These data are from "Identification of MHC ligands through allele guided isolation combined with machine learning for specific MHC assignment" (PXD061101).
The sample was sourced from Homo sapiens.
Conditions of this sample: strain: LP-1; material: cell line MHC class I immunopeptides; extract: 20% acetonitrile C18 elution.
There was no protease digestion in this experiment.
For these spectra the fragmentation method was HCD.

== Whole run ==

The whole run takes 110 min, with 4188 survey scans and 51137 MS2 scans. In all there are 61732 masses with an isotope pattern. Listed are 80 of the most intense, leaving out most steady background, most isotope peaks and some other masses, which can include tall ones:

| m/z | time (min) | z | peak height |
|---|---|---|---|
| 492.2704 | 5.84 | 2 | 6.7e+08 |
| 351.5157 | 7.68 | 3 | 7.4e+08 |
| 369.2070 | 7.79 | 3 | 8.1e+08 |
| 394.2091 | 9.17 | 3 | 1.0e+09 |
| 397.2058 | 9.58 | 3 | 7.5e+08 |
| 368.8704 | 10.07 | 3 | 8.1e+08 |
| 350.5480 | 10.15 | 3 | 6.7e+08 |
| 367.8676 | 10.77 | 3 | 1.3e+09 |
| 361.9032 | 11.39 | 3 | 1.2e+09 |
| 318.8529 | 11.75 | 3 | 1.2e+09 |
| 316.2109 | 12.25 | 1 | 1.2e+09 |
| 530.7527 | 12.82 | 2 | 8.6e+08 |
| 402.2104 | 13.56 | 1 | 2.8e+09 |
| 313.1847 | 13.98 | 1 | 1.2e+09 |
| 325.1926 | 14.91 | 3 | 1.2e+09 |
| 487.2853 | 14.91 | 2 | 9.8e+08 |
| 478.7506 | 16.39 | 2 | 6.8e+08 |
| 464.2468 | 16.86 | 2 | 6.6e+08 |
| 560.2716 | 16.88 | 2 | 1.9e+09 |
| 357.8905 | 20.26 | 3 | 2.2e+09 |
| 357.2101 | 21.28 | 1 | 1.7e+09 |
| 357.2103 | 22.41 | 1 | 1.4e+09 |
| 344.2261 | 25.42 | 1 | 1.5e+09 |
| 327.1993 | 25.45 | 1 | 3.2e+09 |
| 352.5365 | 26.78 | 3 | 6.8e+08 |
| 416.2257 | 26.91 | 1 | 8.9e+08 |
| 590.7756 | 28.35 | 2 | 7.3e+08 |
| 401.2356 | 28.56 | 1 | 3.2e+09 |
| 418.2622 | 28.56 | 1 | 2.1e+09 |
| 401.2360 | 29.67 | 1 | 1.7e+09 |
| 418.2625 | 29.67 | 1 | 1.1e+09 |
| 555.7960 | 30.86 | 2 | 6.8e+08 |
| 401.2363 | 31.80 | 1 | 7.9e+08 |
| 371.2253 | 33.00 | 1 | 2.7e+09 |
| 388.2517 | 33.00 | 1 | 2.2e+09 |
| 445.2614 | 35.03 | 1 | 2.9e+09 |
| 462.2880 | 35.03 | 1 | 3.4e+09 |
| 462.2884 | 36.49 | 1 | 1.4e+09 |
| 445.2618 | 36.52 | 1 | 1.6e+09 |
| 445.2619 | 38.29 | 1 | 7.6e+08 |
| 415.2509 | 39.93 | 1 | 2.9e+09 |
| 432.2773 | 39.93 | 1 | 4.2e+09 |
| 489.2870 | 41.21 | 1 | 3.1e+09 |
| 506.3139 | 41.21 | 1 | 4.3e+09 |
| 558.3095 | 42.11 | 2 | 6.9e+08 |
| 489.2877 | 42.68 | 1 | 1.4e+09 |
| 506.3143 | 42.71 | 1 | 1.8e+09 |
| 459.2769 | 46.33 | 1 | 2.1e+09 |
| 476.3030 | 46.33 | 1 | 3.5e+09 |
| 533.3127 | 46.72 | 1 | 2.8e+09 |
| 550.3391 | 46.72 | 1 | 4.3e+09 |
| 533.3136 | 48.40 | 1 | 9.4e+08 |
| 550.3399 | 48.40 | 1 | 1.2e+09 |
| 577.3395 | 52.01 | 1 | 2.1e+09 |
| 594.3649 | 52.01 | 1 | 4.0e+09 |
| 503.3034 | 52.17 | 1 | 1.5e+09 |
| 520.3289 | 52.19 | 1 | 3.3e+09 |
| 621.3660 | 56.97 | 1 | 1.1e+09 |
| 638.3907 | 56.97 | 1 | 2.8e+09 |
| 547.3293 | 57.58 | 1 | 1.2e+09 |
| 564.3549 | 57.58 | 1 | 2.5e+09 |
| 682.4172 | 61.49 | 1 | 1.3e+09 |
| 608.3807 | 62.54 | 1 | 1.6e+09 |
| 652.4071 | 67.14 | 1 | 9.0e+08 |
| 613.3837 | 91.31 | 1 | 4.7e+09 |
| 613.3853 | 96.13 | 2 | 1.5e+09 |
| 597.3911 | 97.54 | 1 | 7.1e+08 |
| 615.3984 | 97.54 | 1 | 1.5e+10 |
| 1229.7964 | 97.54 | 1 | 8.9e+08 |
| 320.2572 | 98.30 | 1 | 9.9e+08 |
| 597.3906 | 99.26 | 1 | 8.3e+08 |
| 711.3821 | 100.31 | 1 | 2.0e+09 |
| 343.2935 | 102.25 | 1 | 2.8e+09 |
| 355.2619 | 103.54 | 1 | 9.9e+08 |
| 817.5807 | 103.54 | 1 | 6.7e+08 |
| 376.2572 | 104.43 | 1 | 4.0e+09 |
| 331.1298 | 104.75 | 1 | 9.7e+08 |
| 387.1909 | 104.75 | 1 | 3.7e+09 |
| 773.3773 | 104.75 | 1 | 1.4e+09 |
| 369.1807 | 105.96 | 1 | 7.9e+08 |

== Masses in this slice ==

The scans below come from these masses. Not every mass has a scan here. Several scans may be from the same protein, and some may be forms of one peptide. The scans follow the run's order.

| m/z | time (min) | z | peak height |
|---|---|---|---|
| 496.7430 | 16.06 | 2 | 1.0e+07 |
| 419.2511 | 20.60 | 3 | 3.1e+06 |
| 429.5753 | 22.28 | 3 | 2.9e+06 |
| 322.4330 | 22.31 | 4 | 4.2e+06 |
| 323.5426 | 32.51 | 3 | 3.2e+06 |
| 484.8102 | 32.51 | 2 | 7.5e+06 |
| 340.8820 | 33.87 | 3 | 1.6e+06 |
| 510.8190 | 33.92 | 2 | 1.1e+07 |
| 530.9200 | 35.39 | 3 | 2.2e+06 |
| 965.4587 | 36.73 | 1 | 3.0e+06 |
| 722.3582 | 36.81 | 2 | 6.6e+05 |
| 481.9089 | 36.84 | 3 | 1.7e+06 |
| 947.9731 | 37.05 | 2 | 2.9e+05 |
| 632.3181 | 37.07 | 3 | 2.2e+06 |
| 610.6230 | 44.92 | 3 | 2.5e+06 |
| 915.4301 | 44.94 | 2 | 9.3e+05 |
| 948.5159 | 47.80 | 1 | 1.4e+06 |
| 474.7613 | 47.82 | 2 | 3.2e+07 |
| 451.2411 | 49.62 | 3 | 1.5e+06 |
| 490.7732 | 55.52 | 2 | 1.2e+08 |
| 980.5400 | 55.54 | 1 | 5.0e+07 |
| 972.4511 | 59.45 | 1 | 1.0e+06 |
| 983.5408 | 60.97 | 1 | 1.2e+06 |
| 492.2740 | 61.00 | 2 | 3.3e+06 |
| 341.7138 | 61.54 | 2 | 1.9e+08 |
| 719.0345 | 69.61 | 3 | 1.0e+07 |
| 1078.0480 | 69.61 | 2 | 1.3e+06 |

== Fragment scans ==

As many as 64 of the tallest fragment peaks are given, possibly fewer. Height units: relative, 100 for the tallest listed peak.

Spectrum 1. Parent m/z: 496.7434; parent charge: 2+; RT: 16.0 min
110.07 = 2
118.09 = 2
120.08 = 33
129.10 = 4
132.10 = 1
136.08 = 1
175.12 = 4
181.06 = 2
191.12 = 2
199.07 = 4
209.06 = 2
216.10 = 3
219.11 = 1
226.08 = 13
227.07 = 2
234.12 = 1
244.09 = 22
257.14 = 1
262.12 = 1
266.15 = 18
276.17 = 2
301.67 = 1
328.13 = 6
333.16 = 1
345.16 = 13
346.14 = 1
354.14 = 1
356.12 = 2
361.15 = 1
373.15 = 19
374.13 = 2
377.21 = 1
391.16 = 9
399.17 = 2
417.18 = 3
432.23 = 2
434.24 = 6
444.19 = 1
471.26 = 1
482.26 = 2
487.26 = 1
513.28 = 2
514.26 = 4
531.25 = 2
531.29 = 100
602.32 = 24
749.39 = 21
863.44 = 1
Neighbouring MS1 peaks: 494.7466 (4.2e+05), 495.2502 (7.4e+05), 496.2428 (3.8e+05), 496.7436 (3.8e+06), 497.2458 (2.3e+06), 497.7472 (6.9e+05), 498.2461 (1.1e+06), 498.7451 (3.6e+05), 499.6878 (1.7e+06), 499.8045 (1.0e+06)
Sequences that fit:
#1 ENFAPGTTR | 0.99
Protein: Nuclear factor of activated T-cells, cytoplasmic 2 (NFATC2, Q13469)
Marked peaks:
immonium F	120.08
y1	175.12
int FA-CO	191.12
a2	216.10
int FA	219.11
b2-H2O	226.08
b2-NH3	227.07
int NF-CO	234.12
b2	244.09
y5-H2O^2+	257.14
int NF	262.12
y5^2+	266.15
y2	276.17
y6^2+	301.67
int NFA	333.16
b3-H2O	373.15
b3-NH3	374.13
y3	377.21
b3	391.16
y4	434.24
b4-H2O	444.19
y5-H2O	513.28
y5-NH3	514.26
y5	531.29
y6	602.32
y7	749.39
y8	863.44

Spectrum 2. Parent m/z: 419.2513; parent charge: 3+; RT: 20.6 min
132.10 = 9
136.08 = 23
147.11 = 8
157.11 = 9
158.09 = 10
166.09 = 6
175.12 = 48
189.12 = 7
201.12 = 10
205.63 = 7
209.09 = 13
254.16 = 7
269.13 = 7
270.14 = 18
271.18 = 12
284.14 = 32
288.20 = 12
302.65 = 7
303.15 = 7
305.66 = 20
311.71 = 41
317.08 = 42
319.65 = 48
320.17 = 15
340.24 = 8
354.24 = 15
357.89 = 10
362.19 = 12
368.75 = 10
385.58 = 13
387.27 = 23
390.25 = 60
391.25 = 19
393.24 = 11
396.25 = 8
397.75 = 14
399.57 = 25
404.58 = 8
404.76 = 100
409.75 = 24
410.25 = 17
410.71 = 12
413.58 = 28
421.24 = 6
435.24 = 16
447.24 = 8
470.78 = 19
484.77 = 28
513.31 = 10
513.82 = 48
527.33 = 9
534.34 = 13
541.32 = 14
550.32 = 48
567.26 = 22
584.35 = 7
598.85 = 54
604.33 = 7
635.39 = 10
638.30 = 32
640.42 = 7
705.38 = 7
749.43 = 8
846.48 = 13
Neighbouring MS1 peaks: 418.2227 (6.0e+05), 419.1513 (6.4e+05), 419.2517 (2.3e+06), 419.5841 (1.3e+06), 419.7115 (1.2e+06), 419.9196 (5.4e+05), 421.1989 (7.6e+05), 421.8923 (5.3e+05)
Sequences that fit:
#1 RPRPNTFVIR | 0.99
Protein: RAC-beta serine/threonine-protein kinase (AKT2, P31751)
Marked peaks:
y1-H2O	157.11
y1-NH3	158.09
y1	175.12
b3^2+	205.63
b2	254.16
y2-NH3	271.18
y2	288.20
y3	387.27
b3-NH3	393.24
prec-NH3^3+	413.58
b7^2+	435.24
b8^2+	484.77
y4	534.34
b9^2+	541.32
y9^2+	550.32
b5-NH3	604.33
y5	635.39
b6-NH3	705.38
y6	749.43
y7	846.48

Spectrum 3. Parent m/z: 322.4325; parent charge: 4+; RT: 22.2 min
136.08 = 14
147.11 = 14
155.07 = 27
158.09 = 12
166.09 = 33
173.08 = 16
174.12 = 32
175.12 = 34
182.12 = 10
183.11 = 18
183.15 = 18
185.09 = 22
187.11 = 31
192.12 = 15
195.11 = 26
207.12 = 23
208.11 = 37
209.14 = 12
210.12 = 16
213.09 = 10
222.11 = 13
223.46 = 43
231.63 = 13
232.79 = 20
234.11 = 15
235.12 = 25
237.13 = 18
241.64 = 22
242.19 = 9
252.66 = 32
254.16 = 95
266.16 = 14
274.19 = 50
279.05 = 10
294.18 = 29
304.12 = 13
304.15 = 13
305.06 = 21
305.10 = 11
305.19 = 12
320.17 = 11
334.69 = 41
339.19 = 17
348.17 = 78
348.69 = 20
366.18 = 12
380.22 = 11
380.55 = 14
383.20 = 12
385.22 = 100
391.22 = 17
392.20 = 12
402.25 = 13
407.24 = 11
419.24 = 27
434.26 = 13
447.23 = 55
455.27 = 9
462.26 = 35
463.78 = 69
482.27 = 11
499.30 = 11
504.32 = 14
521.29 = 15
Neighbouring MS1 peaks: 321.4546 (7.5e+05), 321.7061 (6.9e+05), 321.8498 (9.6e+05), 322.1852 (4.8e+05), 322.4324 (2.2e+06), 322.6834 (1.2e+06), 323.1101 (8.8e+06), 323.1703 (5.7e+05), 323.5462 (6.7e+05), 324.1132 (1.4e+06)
Sequences that fit:
#1 RPHAPHSPIKF | 0.99
Protein: Ephrin-A3 (EFNA3, P52797)
Marked peaks:
y1	166.09
b5^3+	187.11
b4^2+	231.63
b6^3+	232.79
b2-NH3	237.13
y4^2+	252.66
b2	254.16
y2	294.18
b6^2+	348.69
b7-H2O^2+	383.20
b3	391.22
b7^2+	392.20
a4	434.26
b4	462.26
y4	504.32

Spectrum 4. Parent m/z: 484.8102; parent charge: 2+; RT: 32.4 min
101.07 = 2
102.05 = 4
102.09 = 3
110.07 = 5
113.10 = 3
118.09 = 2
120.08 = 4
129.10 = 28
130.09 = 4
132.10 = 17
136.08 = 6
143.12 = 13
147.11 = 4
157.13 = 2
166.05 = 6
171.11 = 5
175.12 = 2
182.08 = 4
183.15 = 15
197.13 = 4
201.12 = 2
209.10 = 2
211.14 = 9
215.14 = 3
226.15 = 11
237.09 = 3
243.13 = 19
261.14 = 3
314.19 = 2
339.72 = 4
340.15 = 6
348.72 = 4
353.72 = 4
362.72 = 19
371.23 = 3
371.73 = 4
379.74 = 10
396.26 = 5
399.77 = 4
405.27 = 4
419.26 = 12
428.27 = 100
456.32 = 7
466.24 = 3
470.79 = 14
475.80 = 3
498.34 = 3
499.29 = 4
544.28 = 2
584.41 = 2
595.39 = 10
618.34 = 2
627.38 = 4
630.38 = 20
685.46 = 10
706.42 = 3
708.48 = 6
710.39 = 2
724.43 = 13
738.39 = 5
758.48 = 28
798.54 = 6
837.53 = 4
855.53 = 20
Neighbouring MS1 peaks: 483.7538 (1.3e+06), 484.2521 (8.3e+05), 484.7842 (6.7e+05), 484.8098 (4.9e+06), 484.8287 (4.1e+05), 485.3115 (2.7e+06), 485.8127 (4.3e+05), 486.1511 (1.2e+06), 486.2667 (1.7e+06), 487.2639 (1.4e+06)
Sequences that fit:
#1 LPKGKALEL | 0.99
Protein: Zinc finger and BTB domain-containing protein 21 (ZBTB21, Q9ULJ3)
Marked peaks:
immonium E	102.05
y1	132.10
a2	183.15
b2	211.14
int PK	226.15
y2-H2O	243.13
y2	261.14
y7-NH3^2+	371.23
y7^2+	379.74
b4	396.26
b8^2+	419.26
y8^2+	428.27
prec-H2O^2+	475.80
b6	595.39
y6	630.38
b7	708.48
y7	758.48
y8	855.53

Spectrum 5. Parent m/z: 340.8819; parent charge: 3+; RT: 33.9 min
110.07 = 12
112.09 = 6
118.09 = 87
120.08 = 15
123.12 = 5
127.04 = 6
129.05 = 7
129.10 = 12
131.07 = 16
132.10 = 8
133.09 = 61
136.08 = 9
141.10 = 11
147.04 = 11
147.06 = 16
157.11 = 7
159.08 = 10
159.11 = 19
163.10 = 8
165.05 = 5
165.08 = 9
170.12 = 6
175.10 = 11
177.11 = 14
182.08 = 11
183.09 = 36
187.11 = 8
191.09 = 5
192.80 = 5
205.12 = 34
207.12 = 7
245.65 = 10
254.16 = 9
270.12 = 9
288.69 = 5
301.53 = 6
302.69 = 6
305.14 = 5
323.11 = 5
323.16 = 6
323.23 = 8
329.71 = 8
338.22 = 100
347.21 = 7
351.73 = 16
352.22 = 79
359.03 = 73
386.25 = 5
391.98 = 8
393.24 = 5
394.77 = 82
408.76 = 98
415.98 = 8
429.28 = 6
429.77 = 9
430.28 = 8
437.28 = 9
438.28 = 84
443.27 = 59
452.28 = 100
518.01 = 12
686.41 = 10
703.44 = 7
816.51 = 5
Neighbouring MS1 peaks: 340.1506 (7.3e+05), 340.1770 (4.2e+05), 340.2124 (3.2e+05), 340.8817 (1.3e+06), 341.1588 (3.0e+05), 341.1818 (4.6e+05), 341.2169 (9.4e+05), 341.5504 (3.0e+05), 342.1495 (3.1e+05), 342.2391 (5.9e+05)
Sequences that fit:
#1 RPRPPVLSV | 0.99
Protein: Zinc finger and BTB domain-containing protein 21 (ZBTB21, Q9ULJ3)
Marked peaks:
immonium R-NH3	112.09
y1	118.09
y2-H2O	187.11
y2	205.12
b4-NH3^2+	245.65
b2	254.16
b5^2+	302.69
b6^2+	352.22
b3-NH3	393.24
b7^2+	408.76
b8-H2O^2+	443.27
b8^2+	452.28
b6-NH3	686.41
b6	703.44

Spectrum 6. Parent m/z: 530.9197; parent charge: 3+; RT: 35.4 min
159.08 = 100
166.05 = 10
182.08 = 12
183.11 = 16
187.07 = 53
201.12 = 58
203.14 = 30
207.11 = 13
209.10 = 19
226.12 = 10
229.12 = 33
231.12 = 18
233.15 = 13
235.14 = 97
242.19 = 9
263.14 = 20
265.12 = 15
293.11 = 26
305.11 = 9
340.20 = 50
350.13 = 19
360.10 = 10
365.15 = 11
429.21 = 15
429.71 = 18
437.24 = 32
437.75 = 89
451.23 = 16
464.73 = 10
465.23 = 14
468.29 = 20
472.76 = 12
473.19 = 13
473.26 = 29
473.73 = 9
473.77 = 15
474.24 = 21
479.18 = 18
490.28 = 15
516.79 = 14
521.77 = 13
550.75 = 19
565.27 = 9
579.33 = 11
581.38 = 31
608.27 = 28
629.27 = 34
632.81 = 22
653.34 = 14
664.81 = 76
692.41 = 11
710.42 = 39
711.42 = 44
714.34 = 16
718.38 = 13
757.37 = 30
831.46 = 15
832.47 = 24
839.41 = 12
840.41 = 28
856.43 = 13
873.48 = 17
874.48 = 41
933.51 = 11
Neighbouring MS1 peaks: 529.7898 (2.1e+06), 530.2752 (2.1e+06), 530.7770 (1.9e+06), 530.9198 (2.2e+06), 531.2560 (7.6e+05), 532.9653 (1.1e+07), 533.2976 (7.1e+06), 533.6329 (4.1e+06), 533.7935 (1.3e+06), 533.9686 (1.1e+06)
Sequences that fit:
#1 YVIDEDVKSGRYM[Oxidation] | 0.99
Protein: Cytospin-A (SPECC1L, Q69YQ0)
Marked peaks:
y1	166.05
a2	235.14
b2	263.14
y2-CH4SO	265.12
int DED	360.10
int IDED	473.19
y9^2+	550.75
y5-CH4SO	565.27
y10^2+	608.27
y5	629.27
y11-CH4SO^2+	632.81
y11^2+	664.81
y12^2+	714.34
y6	757.37
y7-NH3	839.41
y7	856.43

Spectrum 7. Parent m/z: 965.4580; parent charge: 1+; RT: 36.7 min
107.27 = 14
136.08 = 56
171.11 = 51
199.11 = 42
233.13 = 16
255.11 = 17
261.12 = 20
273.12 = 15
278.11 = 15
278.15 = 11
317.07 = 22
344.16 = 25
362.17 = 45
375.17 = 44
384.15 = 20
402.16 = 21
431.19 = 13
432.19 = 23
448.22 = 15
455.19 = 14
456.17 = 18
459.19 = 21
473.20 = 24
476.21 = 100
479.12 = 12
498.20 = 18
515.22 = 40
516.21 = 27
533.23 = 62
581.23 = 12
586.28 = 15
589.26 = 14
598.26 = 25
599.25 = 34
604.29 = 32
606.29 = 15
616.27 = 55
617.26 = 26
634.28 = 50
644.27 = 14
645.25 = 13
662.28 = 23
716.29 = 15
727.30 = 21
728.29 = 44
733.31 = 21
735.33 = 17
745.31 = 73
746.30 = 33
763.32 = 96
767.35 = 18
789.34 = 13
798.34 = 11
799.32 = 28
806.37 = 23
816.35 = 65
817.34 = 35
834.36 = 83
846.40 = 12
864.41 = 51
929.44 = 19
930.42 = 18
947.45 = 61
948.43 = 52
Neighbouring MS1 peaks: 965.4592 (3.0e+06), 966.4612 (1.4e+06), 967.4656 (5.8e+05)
Sequences that fit:
#1 TPYNGTEAL | 0.99
Protein: 3-keto-steroid reductase/17-beta-hydroxysteroid dehydrogenase 7 (HSD17B7, P56937)
Marked peaks:
immonium Y	136.08
a2	171.11
b2	199.11
int PY-CO	233.13
int NGT-H2O	255.11
int PY	261.12
int NGT	273.12
int YN	278.11
b3	362.17
int PYN	375.17
int NGTE	402.16
int PYNG	432.19
a4	448.22
b4-NH3	459.19
b4	476.21
b5-H2O	515.22
b5-NH3	516.21
b5	533.23
y6-H2O	586.28
y6	604.29
a6	606.29
b6-H2O	616.27
b6-NH3	617.26
b6	634.28
int PYNGTE	662.28
a7	735.33
b7-H2O	745.31
b7-NH3	746.30
b7	763.32
y7	767.35
a8	806.37
b8-H2O	816.35
b8-NH3	817.34
b8	834.36
y8-H2O	846.40
y8	864.41
prec-H2O	947.45
prec-NH3	948.43

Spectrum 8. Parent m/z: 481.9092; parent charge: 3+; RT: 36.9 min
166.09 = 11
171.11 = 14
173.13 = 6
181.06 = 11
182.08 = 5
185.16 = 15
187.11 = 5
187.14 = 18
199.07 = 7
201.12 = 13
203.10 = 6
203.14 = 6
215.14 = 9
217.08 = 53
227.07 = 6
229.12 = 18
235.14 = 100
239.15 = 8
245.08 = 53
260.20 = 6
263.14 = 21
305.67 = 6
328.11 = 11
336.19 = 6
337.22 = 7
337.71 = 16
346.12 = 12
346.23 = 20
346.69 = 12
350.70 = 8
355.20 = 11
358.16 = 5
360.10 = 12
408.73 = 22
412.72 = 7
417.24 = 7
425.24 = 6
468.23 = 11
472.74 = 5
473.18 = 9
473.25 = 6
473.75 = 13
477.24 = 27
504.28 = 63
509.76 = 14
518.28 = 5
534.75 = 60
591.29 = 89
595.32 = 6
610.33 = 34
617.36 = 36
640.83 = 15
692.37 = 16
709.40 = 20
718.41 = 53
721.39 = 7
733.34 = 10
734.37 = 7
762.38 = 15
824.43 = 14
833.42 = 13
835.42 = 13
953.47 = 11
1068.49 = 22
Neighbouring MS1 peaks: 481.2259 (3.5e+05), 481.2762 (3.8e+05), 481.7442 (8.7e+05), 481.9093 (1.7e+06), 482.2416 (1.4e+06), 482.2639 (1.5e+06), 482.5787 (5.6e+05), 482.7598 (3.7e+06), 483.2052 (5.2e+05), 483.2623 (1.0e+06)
Compared with scan 6, the neutral mass is about 147.03 Da lighter. The peaks in common include that scan's b2. Moved by the same mass, divided by the ion's charge: that scan's y6 to 610.33 (y5 here), y7 to 709.40 (y6 here), y9^2+ to 477.24 (y8^2+ here), y10^2+ to 534.75 (y9^2+ here), y11^2+ to 591.29 (y10^2+ here).
Sequences that fit:
#1 YVIDEDVKSGRY | 0.99
Protein: Cytospin-A (SPECC1L, Q69YQ0)
Marked peaks:
y1	182.08
int ID-CO	201.12
int DE-CO	217.08
int DE-H2O	227.07
int ID	229.12
a2	235.14
int DE	245.08
b2	263.14
y5^2+	305.67
y6-NH3^2+	346.69
y6^2+	355.20
int IDE	358.16
int DED	360.10
y7^2+	412.72
y8-H2O^2+	468.23
b8-H2O^2+	472.74
int IDED	473.18
y8^2+	477.24
y9^2+	534.75
y10^2+	591.29
y5	610.33
y11^2+	640.83
y6-NH3	692.37
y6	709.40
y7	824.43
y8	953.47
y9	1068.49

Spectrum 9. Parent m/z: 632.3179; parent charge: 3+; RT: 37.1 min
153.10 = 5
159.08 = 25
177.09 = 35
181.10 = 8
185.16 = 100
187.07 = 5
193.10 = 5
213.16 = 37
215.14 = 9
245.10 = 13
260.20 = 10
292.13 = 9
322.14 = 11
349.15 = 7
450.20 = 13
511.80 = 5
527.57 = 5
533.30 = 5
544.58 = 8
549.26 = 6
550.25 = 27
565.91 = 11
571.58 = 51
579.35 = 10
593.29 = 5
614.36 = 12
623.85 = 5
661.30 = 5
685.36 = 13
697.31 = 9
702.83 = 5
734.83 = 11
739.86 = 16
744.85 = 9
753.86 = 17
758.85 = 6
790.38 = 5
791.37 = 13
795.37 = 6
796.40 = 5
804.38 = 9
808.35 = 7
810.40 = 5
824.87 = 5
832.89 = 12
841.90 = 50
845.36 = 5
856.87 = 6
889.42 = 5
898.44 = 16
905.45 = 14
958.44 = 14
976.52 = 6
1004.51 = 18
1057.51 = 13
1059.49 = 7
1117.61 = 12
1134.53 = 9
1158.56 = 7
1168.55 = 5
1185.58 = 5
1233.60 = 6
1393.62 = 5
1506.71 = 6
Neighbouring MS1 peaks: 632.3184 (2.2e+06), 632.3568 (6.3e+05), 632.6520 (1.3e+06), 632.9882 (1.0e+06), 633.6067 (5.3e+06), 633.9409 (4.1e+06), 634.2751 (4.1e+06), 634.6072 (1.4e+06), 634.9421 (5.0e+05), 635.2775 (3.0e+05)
Sequences that fit:
#1 VLTGYQVDKNKDDELTG | 0.90
Protein: Cystatin-A (CSTA, P01040)
Marked peaks:
y2-H2O	159.08
y2	177.09
a2	185.16
b2	213.16
int LT	215.14
int YQ	292.13
int TGY	322.14
int GYQ	349.15
int TGYQ	450.20
y13-H2O^2+	753.86
y14^2+	791.37
y15-H2O^2+	832.89
y15^2+	841.90
y16-H2O^2+	889.42
y16^2+	898.44
y10	1134.53
y11	1233.60
y13-H2O	1506.71

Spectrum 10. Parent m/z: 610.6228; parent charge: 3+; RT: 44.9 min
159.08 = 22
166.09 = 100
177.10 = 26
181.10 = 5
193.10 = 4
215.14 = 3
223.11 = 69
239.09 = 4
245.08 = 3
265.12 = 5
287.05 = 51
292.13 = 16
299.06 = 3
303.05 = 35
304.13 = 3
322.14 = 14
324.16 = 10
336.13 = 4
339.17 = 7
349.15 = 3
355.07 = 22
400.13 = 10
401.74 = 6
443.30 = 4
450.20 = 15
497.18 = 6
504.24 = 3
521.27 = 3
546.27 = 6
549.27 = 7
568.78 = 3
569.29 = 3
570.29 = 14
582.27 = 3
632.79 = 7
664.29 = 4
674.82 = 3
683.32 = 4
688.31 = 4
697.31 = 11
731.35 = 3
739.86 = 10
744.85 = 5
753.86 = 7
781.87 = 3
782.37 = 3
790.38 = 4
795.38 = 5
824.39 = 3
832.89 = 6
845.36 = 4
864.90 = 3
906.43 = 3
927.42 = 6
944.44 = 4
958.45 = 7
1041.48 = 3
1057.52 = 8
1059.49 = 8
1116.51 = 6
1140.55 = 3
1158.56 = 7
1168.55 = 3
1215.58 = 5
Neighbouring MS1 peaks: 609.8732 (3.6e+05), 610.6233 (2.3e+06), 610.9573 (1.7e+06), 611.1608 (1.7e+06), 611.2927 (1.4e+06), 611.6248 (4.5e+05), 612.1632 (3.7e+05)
Sequences that fit:
#1 TGYQVDKNKDDELTGF | 0.99
Protein: Cystatin-A (CSTA, P01040)
Marked peaks:
b2	159.08
y1	166.09
int LT	215.14
y2	223.11
int DE	245.08
int YQ	292.13
b3-H2O	304.13
b3	322.14
y3	324.16
int GYQ	349.15
b4	450.20
a5	521.27
b5	549.27
b11^2+	632.79
b6	664.29
b12-H2O^2+	688.31
b12^2+	697.31
b13-H2O^2+	744.85
b13^2+	753.86
b14-H2O^2+	795.38
b15-NH3^2+	824.39
b15^2+	832.89
y15^2+	864.90
b8	906.43

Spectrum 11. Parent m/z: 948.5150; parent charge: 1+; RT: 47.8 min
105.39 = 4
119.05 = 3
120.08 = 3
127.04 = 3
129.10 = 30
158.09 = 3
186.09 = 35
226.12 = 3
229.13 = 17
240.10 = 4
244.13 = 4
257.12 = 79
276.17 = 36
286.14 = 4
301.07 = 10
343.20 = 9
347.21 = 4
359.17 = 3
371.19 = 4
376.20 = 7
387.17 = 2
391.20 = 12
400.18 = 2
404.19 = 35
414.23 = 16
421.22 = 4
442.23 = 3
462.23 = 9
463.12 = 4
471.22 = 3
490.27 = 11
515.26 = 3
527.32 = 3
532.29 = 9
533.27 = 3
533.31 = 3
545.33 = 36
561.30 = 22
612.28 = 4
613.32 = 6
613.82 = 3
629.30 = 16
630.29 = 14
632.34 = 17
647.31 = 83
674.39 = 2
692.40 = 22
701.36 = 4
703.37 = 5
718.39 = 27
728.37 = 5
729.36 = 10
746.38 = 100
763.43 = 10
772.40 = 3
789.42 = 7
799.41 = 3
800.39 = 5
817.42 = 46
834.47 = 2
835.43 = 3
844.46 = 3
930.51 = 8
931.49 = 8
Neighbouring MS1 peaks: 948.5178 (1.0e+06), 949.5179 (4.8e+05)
Sequences that fit:
#1 NAAFKDVAL | 0.99
Protein: Torsin-1A-interacting protein 1 (TOR1AIP1, Q5JTV8) (or a close relative)
Marked peaks:
immonium F	120.08
a2	158.09
b2	186.09
a3	229.13
int KD	244.13
b3	257.12
int FK	276.17
int DVA	286.14
int KDV	343.20
int AFK	347.21
a4	376.20
b4-NH3	387.17
int FKD	391.20
b4	404.19
int KDVA	414.23
int AFKD	462.23
int FKDV	490.27
b5-NH3	515.26
y5-H2O	527.32
b5	532.29
y5	545.33
b6-H2O	629.30
b6-NH3	630.29
b6	647.31
y6-H2O	674.39
y6	692.40
a7	718.39
b7-H2O	728.37
b7-NH3	729.36
b7	746.38
y7	763.43
a8	789.42
b8-H2O	799.41
b8-NH3	800.39
b8	817.42
y8	834.47
prec-H2O	930.51
prec-NH3	931.49

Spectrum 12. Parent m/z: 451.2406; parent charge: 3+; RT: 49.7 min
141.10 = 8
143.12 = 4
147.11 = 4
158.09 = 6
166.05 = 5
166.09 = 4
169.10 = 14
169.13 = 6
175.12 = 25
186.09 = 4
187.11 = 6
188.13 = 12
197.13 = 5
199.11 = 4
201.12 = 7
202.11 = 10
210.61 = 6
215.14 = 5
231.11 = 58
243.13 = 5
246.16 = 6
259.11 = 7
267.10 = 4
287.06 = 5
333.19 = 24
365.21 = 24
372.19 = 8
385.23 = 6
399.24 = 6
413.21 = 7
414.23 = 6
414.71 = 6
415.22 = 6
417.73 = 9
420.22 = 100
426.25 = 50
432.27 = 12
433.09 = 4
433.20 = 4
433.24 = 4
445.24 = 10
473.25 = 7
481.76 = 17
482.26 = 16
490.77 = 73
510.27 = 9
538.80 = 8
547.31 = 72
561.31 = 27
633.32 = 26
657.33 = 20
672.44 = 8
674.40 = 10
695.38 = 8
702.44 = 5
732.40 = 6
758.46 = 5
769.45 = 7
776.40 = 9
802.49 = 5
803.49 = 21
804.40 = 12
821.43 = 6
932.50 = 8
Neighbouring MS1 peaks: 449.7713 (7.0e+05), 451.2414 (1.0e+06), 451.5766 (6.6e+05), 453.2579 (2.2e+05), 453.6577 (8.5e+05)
Sequences that fit:
#1 [Gln->pyro-Glu]-QFLERFKSSAR | 0.99
Protein: Signal recognition particle receptor subunit beta (SRPRB, Q9Y5M8)
Marked peaks:
y1-NH3	158.09
y1	175.12
y4^2+	210.61
int LE-CO	215.14
a2	231.11
int LE	243.13
y2	246.16
b2	259.11
y3	333.19
y9^3+	365.21
b3	372.19
int LER	399.24
y10^3+	414.23
y7-NH3^2+	417.73
y4	420.22
y7^2+	426.25
int RFK	432.27
prec-H2O^3+	445.24
y8-H2O^2+	481.76
y8-NH3^2+	482.26
y8^2+	490.77
b8^2+	510.27
y9-NH3^2+	538.80
y9^2+	547.31
int ERFK	561.31
b5	657.33
y6	695.38
a6	776.40
b6	804.40
b7	932.50

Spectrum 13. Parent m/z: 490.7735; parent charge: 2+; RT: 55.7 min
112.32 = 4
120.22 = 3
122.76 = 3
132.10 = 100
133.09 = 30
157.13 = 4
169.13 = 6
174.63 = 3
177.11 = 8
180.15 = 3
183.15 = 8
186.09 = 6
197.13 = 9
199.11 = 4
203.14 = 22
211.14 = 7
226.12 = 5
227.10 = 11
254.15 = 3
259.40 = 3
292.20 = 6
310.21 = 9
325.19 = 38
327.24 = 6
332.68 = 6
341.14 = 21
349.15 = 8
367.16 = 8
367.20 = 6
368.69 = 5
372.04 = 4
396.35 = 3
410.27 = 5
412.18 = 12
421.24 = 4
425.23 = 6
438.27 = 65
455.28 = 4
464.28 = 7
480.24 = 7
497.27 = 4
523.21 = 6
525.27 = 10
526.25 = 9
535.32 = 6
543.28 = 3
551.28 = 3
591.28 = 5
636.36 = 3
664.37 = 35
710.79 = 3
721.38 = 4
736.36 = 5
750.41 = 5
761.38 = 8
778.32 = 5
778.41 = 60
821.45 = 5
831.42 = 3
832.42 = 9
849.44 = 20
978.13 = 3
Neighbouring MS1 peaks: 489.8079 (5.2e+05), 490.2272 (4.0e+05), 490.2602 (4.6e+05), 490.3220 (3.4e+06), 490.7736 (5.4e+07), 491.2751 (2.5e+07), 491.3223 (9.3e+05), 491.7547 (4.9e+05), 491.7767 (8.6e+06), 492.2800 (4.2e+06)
Sequences that fit:
#1 LPVQPENAL | 0.98
Protein: Torsin-1A-interacting protein 1 (TOR1AIP1, Q5JTV8)
Marked peaks:
y1	132.10
int PV-CO	169.13
a2	183.15
int NA	186.09
int PV	197.13
int PE-CO	199.11
y2	203.14
b2	211.14
int QP	226.12
int PE	227.10
b3-H2O	292.20
b3	310.21
int PVQ	325.19
int PEN	341.14
a4	410.27
int PENA	412.18
b4-NH3	421.24
b4	438.27
y5-H2O	525.27
y5-NH3	526.25
b5	535.32
y5	543.28
b6	664.37
a7	750.41
b7-NH3	761.38
b7	778.41
a8	821.45
b8-NH3	832.42
b8	849.44

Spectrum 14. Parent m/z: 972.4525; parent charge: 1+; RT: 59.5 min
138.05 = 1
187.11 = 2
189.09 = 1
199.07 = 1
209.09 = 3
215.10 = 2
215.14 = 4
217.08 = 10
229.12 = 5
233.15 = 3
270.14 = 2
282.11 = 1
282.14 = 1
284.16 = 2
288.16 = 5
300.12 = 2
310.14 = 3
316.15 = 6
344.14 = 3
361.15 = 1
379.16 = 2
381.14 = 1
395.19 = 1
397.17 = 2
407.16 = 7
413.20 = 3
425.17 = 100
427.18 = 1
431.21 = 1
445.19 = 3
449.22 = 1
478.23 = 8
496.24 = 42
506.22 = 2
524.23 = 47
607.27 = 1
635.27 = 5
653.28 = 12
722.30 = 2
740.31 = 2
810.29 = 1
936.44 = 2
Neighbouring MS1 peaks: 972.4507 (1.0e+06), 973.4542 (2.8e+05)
Sequences that fit:
#1 [Gln->pyro-Glu]-QPTDVESTL | 0.99
Protein: Cytospin-A (SPECC1L, Q69YQ0)
Marked peaks:
int DV-CO	187.11
int ST	189.09
int TD-H2O	199.07
b2	209.09
int DV	215.10
y2-H2O	215.14
int TD	217.08
int VE	229.12
y2	233.15
a3	282.14
b3	310.14
int TDV	316.15
int DVE	344.14
a4	397.17
b4-H2O	407.16
int PTDV	413.20
b4	425.17
y4-H2O	431.21
int TDVE	445.19
y4	449.22
a5	496.24
b5-H2O	506.22
b5	524.23
b6-H2O	635.27
b6	653.28
b7-H2O	722.30
b7	740.31

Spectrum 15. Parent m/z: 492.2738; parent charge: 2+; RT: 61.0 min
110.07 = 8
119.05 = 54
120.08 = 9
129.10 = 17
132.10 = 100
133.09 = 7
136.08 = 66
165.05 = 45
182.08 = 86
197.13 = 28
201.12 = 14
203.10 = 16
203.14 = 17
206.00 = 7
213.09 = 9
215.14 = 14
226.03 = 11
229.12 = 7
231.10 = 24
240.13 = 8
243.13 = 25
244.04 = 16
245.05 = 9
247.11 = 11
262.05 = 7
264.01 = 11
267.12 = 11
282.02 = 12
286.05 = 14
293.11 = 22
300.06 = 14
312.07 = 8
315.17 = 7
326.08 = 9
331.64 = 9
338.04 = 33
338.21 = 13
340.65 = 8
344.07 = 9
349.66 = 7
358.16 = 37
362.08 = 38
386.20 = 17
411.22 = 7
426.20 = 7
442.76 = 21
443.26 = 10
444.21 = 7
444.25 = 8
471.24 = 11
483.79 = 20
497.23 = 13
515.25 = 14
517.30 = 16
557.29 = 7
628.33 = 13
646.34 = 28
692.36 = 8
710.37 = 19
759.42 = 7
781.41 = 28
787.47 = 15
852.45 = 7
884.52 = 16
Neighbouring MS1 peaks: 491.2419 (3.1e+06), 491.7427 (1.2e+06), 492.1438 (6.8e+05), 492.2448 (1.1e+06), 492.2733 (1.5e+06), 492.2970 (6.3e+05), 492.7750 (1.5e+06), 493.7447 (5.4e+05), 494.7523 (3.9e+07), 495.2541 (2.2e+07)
Sequences that fit:
#1 [Gln->pyro-Glu]-QIIEKDAAL | 0.99
Protein: Mediator of RNA polymerase II transcription subunit 7 (MED7, O43513)
Marked peaks:
y1	132.10
a2	197.13
y2	203.14
int KDA	315.17
b3	338.21
int KDAA	386.20
int EKDA	444.21
y5	517.30
y6-H2O	628.33
y6	646.34
b6-H2O	692.36
b6	710.37
y7	759.42
b7	781.41
b8	852.45

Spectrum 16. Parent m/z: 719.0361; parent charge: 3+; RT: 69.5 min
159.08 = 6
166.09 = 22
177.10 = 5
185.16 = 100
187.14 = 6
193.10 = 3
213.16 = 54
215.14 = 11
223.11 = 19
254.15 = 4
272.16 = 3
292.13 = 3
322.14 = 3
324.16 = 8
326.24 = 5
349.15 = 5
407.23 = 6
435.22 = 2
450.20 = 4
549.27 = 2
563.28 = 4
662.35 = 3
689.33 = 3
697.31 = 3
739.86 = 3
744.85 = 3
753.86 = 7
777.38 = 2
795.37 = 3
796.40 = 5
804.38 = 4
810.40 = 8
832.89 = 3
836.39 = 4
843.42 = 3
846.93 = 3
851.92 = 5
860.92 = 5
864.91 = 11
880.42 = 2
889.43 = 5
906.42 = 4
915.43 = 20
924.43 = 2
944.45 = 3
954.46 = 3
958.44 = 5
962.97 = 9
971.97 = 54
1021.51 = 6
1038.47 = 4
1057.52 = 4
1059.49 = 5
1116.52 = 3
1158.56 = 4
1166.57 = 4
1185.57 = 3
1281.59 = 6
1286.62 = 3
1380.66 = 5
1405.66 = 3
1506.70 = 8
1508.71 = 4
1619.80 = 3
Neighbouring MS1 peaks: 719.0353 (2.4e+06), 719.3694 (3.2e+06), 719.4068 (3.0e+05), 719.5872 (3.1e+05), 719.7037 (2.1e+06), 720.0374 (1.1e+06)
Against scan 10, the neutral mass is about 325.24 Da heavier. The peaks in common include that scan's y1, y2, y3 and y15^2+.
Sequences that fit:
#1 LVLTGYQVDKNKDDELTGF | 0.99
Protein: Cystatin-A (CSTA, P01040)
Marked peaks:
int TG	159.08
y1	166.09
a2	185.16
int LT-CO	187.14
b2	213.16
int LT	215.14
y2	223.11
int LTG-H2O	254.15
int LTG	272.16
int YQ	292.13
int TGY	322.14
y3	324.16
b3	326.24
int GYQ	349.15
int LTGY	435.22
int TGYQ	450.20
y14^2+	836.39
y15^2+	864.91
y8-H2O	906.42
y16^2+	915.43
y8	924.43
y17-H2O^2+	962.97
y17^2+	971.97
y18^2+	1021.51
y9	1038.47
y10	1166.57
y11	1281.59
y12	1380.66
y13	1508.71

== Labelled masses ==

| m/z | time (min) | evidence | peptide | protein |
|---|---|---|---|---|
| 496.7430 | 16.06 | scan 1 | ENFAPGTTR | NFATC2 |
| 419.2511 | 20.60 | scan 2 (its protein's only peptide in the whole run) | RPRPNTFVIR | AKT2 (rests on one peptide) |
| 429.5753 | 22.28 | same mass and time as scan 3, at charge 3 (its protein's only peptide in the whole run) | RPHAPHSPIKF | EFNA3 (rests on one peptide) |
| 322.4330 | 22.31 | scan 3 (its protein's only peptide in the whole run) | RPHAPHSPIKF | EFNA3 (rests on one peptide) |
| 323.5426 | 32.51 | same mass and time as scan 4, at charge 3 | LPKGKALEL | ZBTB21 |
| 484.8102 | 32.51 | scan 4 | LPKGKALEL | ZBTB21 |
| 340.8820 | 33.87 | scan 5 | RPRPPVLSV | ZBTB21 |
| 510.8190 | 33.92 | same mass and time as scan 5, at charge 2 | RPRPPVLSV | ZBTB21 |
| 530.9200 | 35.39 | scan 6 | YVIDEDVKSGRYM[Oxidation] | SPECC1L |
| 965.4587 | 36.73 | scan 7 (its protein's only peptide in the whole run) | TPYNGTEAL | HSD17B7 (rests on one peptide) |
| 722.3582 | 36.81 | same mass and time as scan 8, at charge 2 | YVIDEDVKSGRY | SPECC1L |
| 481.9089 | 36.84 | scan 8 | YVIDEDVKSGRY | SPECC1L |
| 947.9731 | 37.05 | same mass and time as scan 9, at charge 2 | VLTGYQVDKNKDDELTG | CSTA |
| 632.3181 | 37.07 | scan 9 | VLTGYQVDKNKDDELTG | CSTA |
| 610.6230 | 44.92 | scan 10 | TGYQVDKNKDDELTGF | CSTA |
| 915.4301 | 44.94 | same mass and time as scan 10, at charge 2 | TGYQVDKNKDDELTGF | CSTA |
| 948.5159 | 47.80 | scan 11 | NAAFKDVAL | TOR1AIP1 (or a close relative) |
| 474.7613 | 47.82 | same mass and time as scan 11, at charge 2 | NAAFKDVAL | TOR1AIP1 (or a close relative) |
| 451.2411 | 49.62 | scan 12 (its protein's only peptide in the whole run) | [Gln->pyro-Glu]-QFLERFKSSAR | SRPRB (rests on one peptide) |
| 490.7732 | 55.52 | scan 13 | LPVQPENAL | TOR1AIP1 |
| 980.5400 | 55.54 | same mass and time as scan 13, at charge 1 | LPVQPENAL | TOR1AIP1 |
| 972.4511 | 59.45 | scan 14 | [Gln->pyro-Glu]-QPTDVESTL | SPECC1L |
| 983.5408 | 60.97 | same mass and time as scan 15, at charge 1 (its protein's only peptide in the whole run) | [Gln->pyro-Glu]-QIIEKDAAL | MED7 (rests on one peptide) |
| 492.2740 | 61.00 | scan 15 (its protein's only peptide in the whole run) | [Gln->pyro-Glu]-QIIEKDAAL | MED7 (rests on one peptide) |
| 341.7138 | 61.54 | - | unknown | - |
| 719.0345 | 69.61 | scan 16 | LVLTGYQVDKNKDDELTGF | CSTA |
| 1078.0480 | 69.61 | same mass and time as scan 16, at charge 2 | LVLTGYQVDKNKDDELTGF | CSTA |

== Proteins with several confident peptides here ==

- Scans 4 and 5: 2 peptides of Zinc finger and BTB domain-containing protein 21 (ZBTB21, Q9ULJ3). These scans cover residues 262-270 and 274-282 of its 1066 residues.
- Scans 6, 8 and 14: 3 peptides of Cytospin-A (SPECC1L, Q69YQ0). These scans cover residues 235-243 and 477-489 of its 1117 residues.
- Scans 9, 10 and 16: 3 peptides of Cystatin-A (CSTA, P01040). These scans cover residues 80-98 of its 98 residues.
- Scans 11 and 13: 2 peptides of Torsin-1A-interacting protein 1 (TOR1AIP1, Q5JTV8). These scans cover residues 500-508 and 569-577 of its 583 residues. 1 of the peptides could also come from a close relative.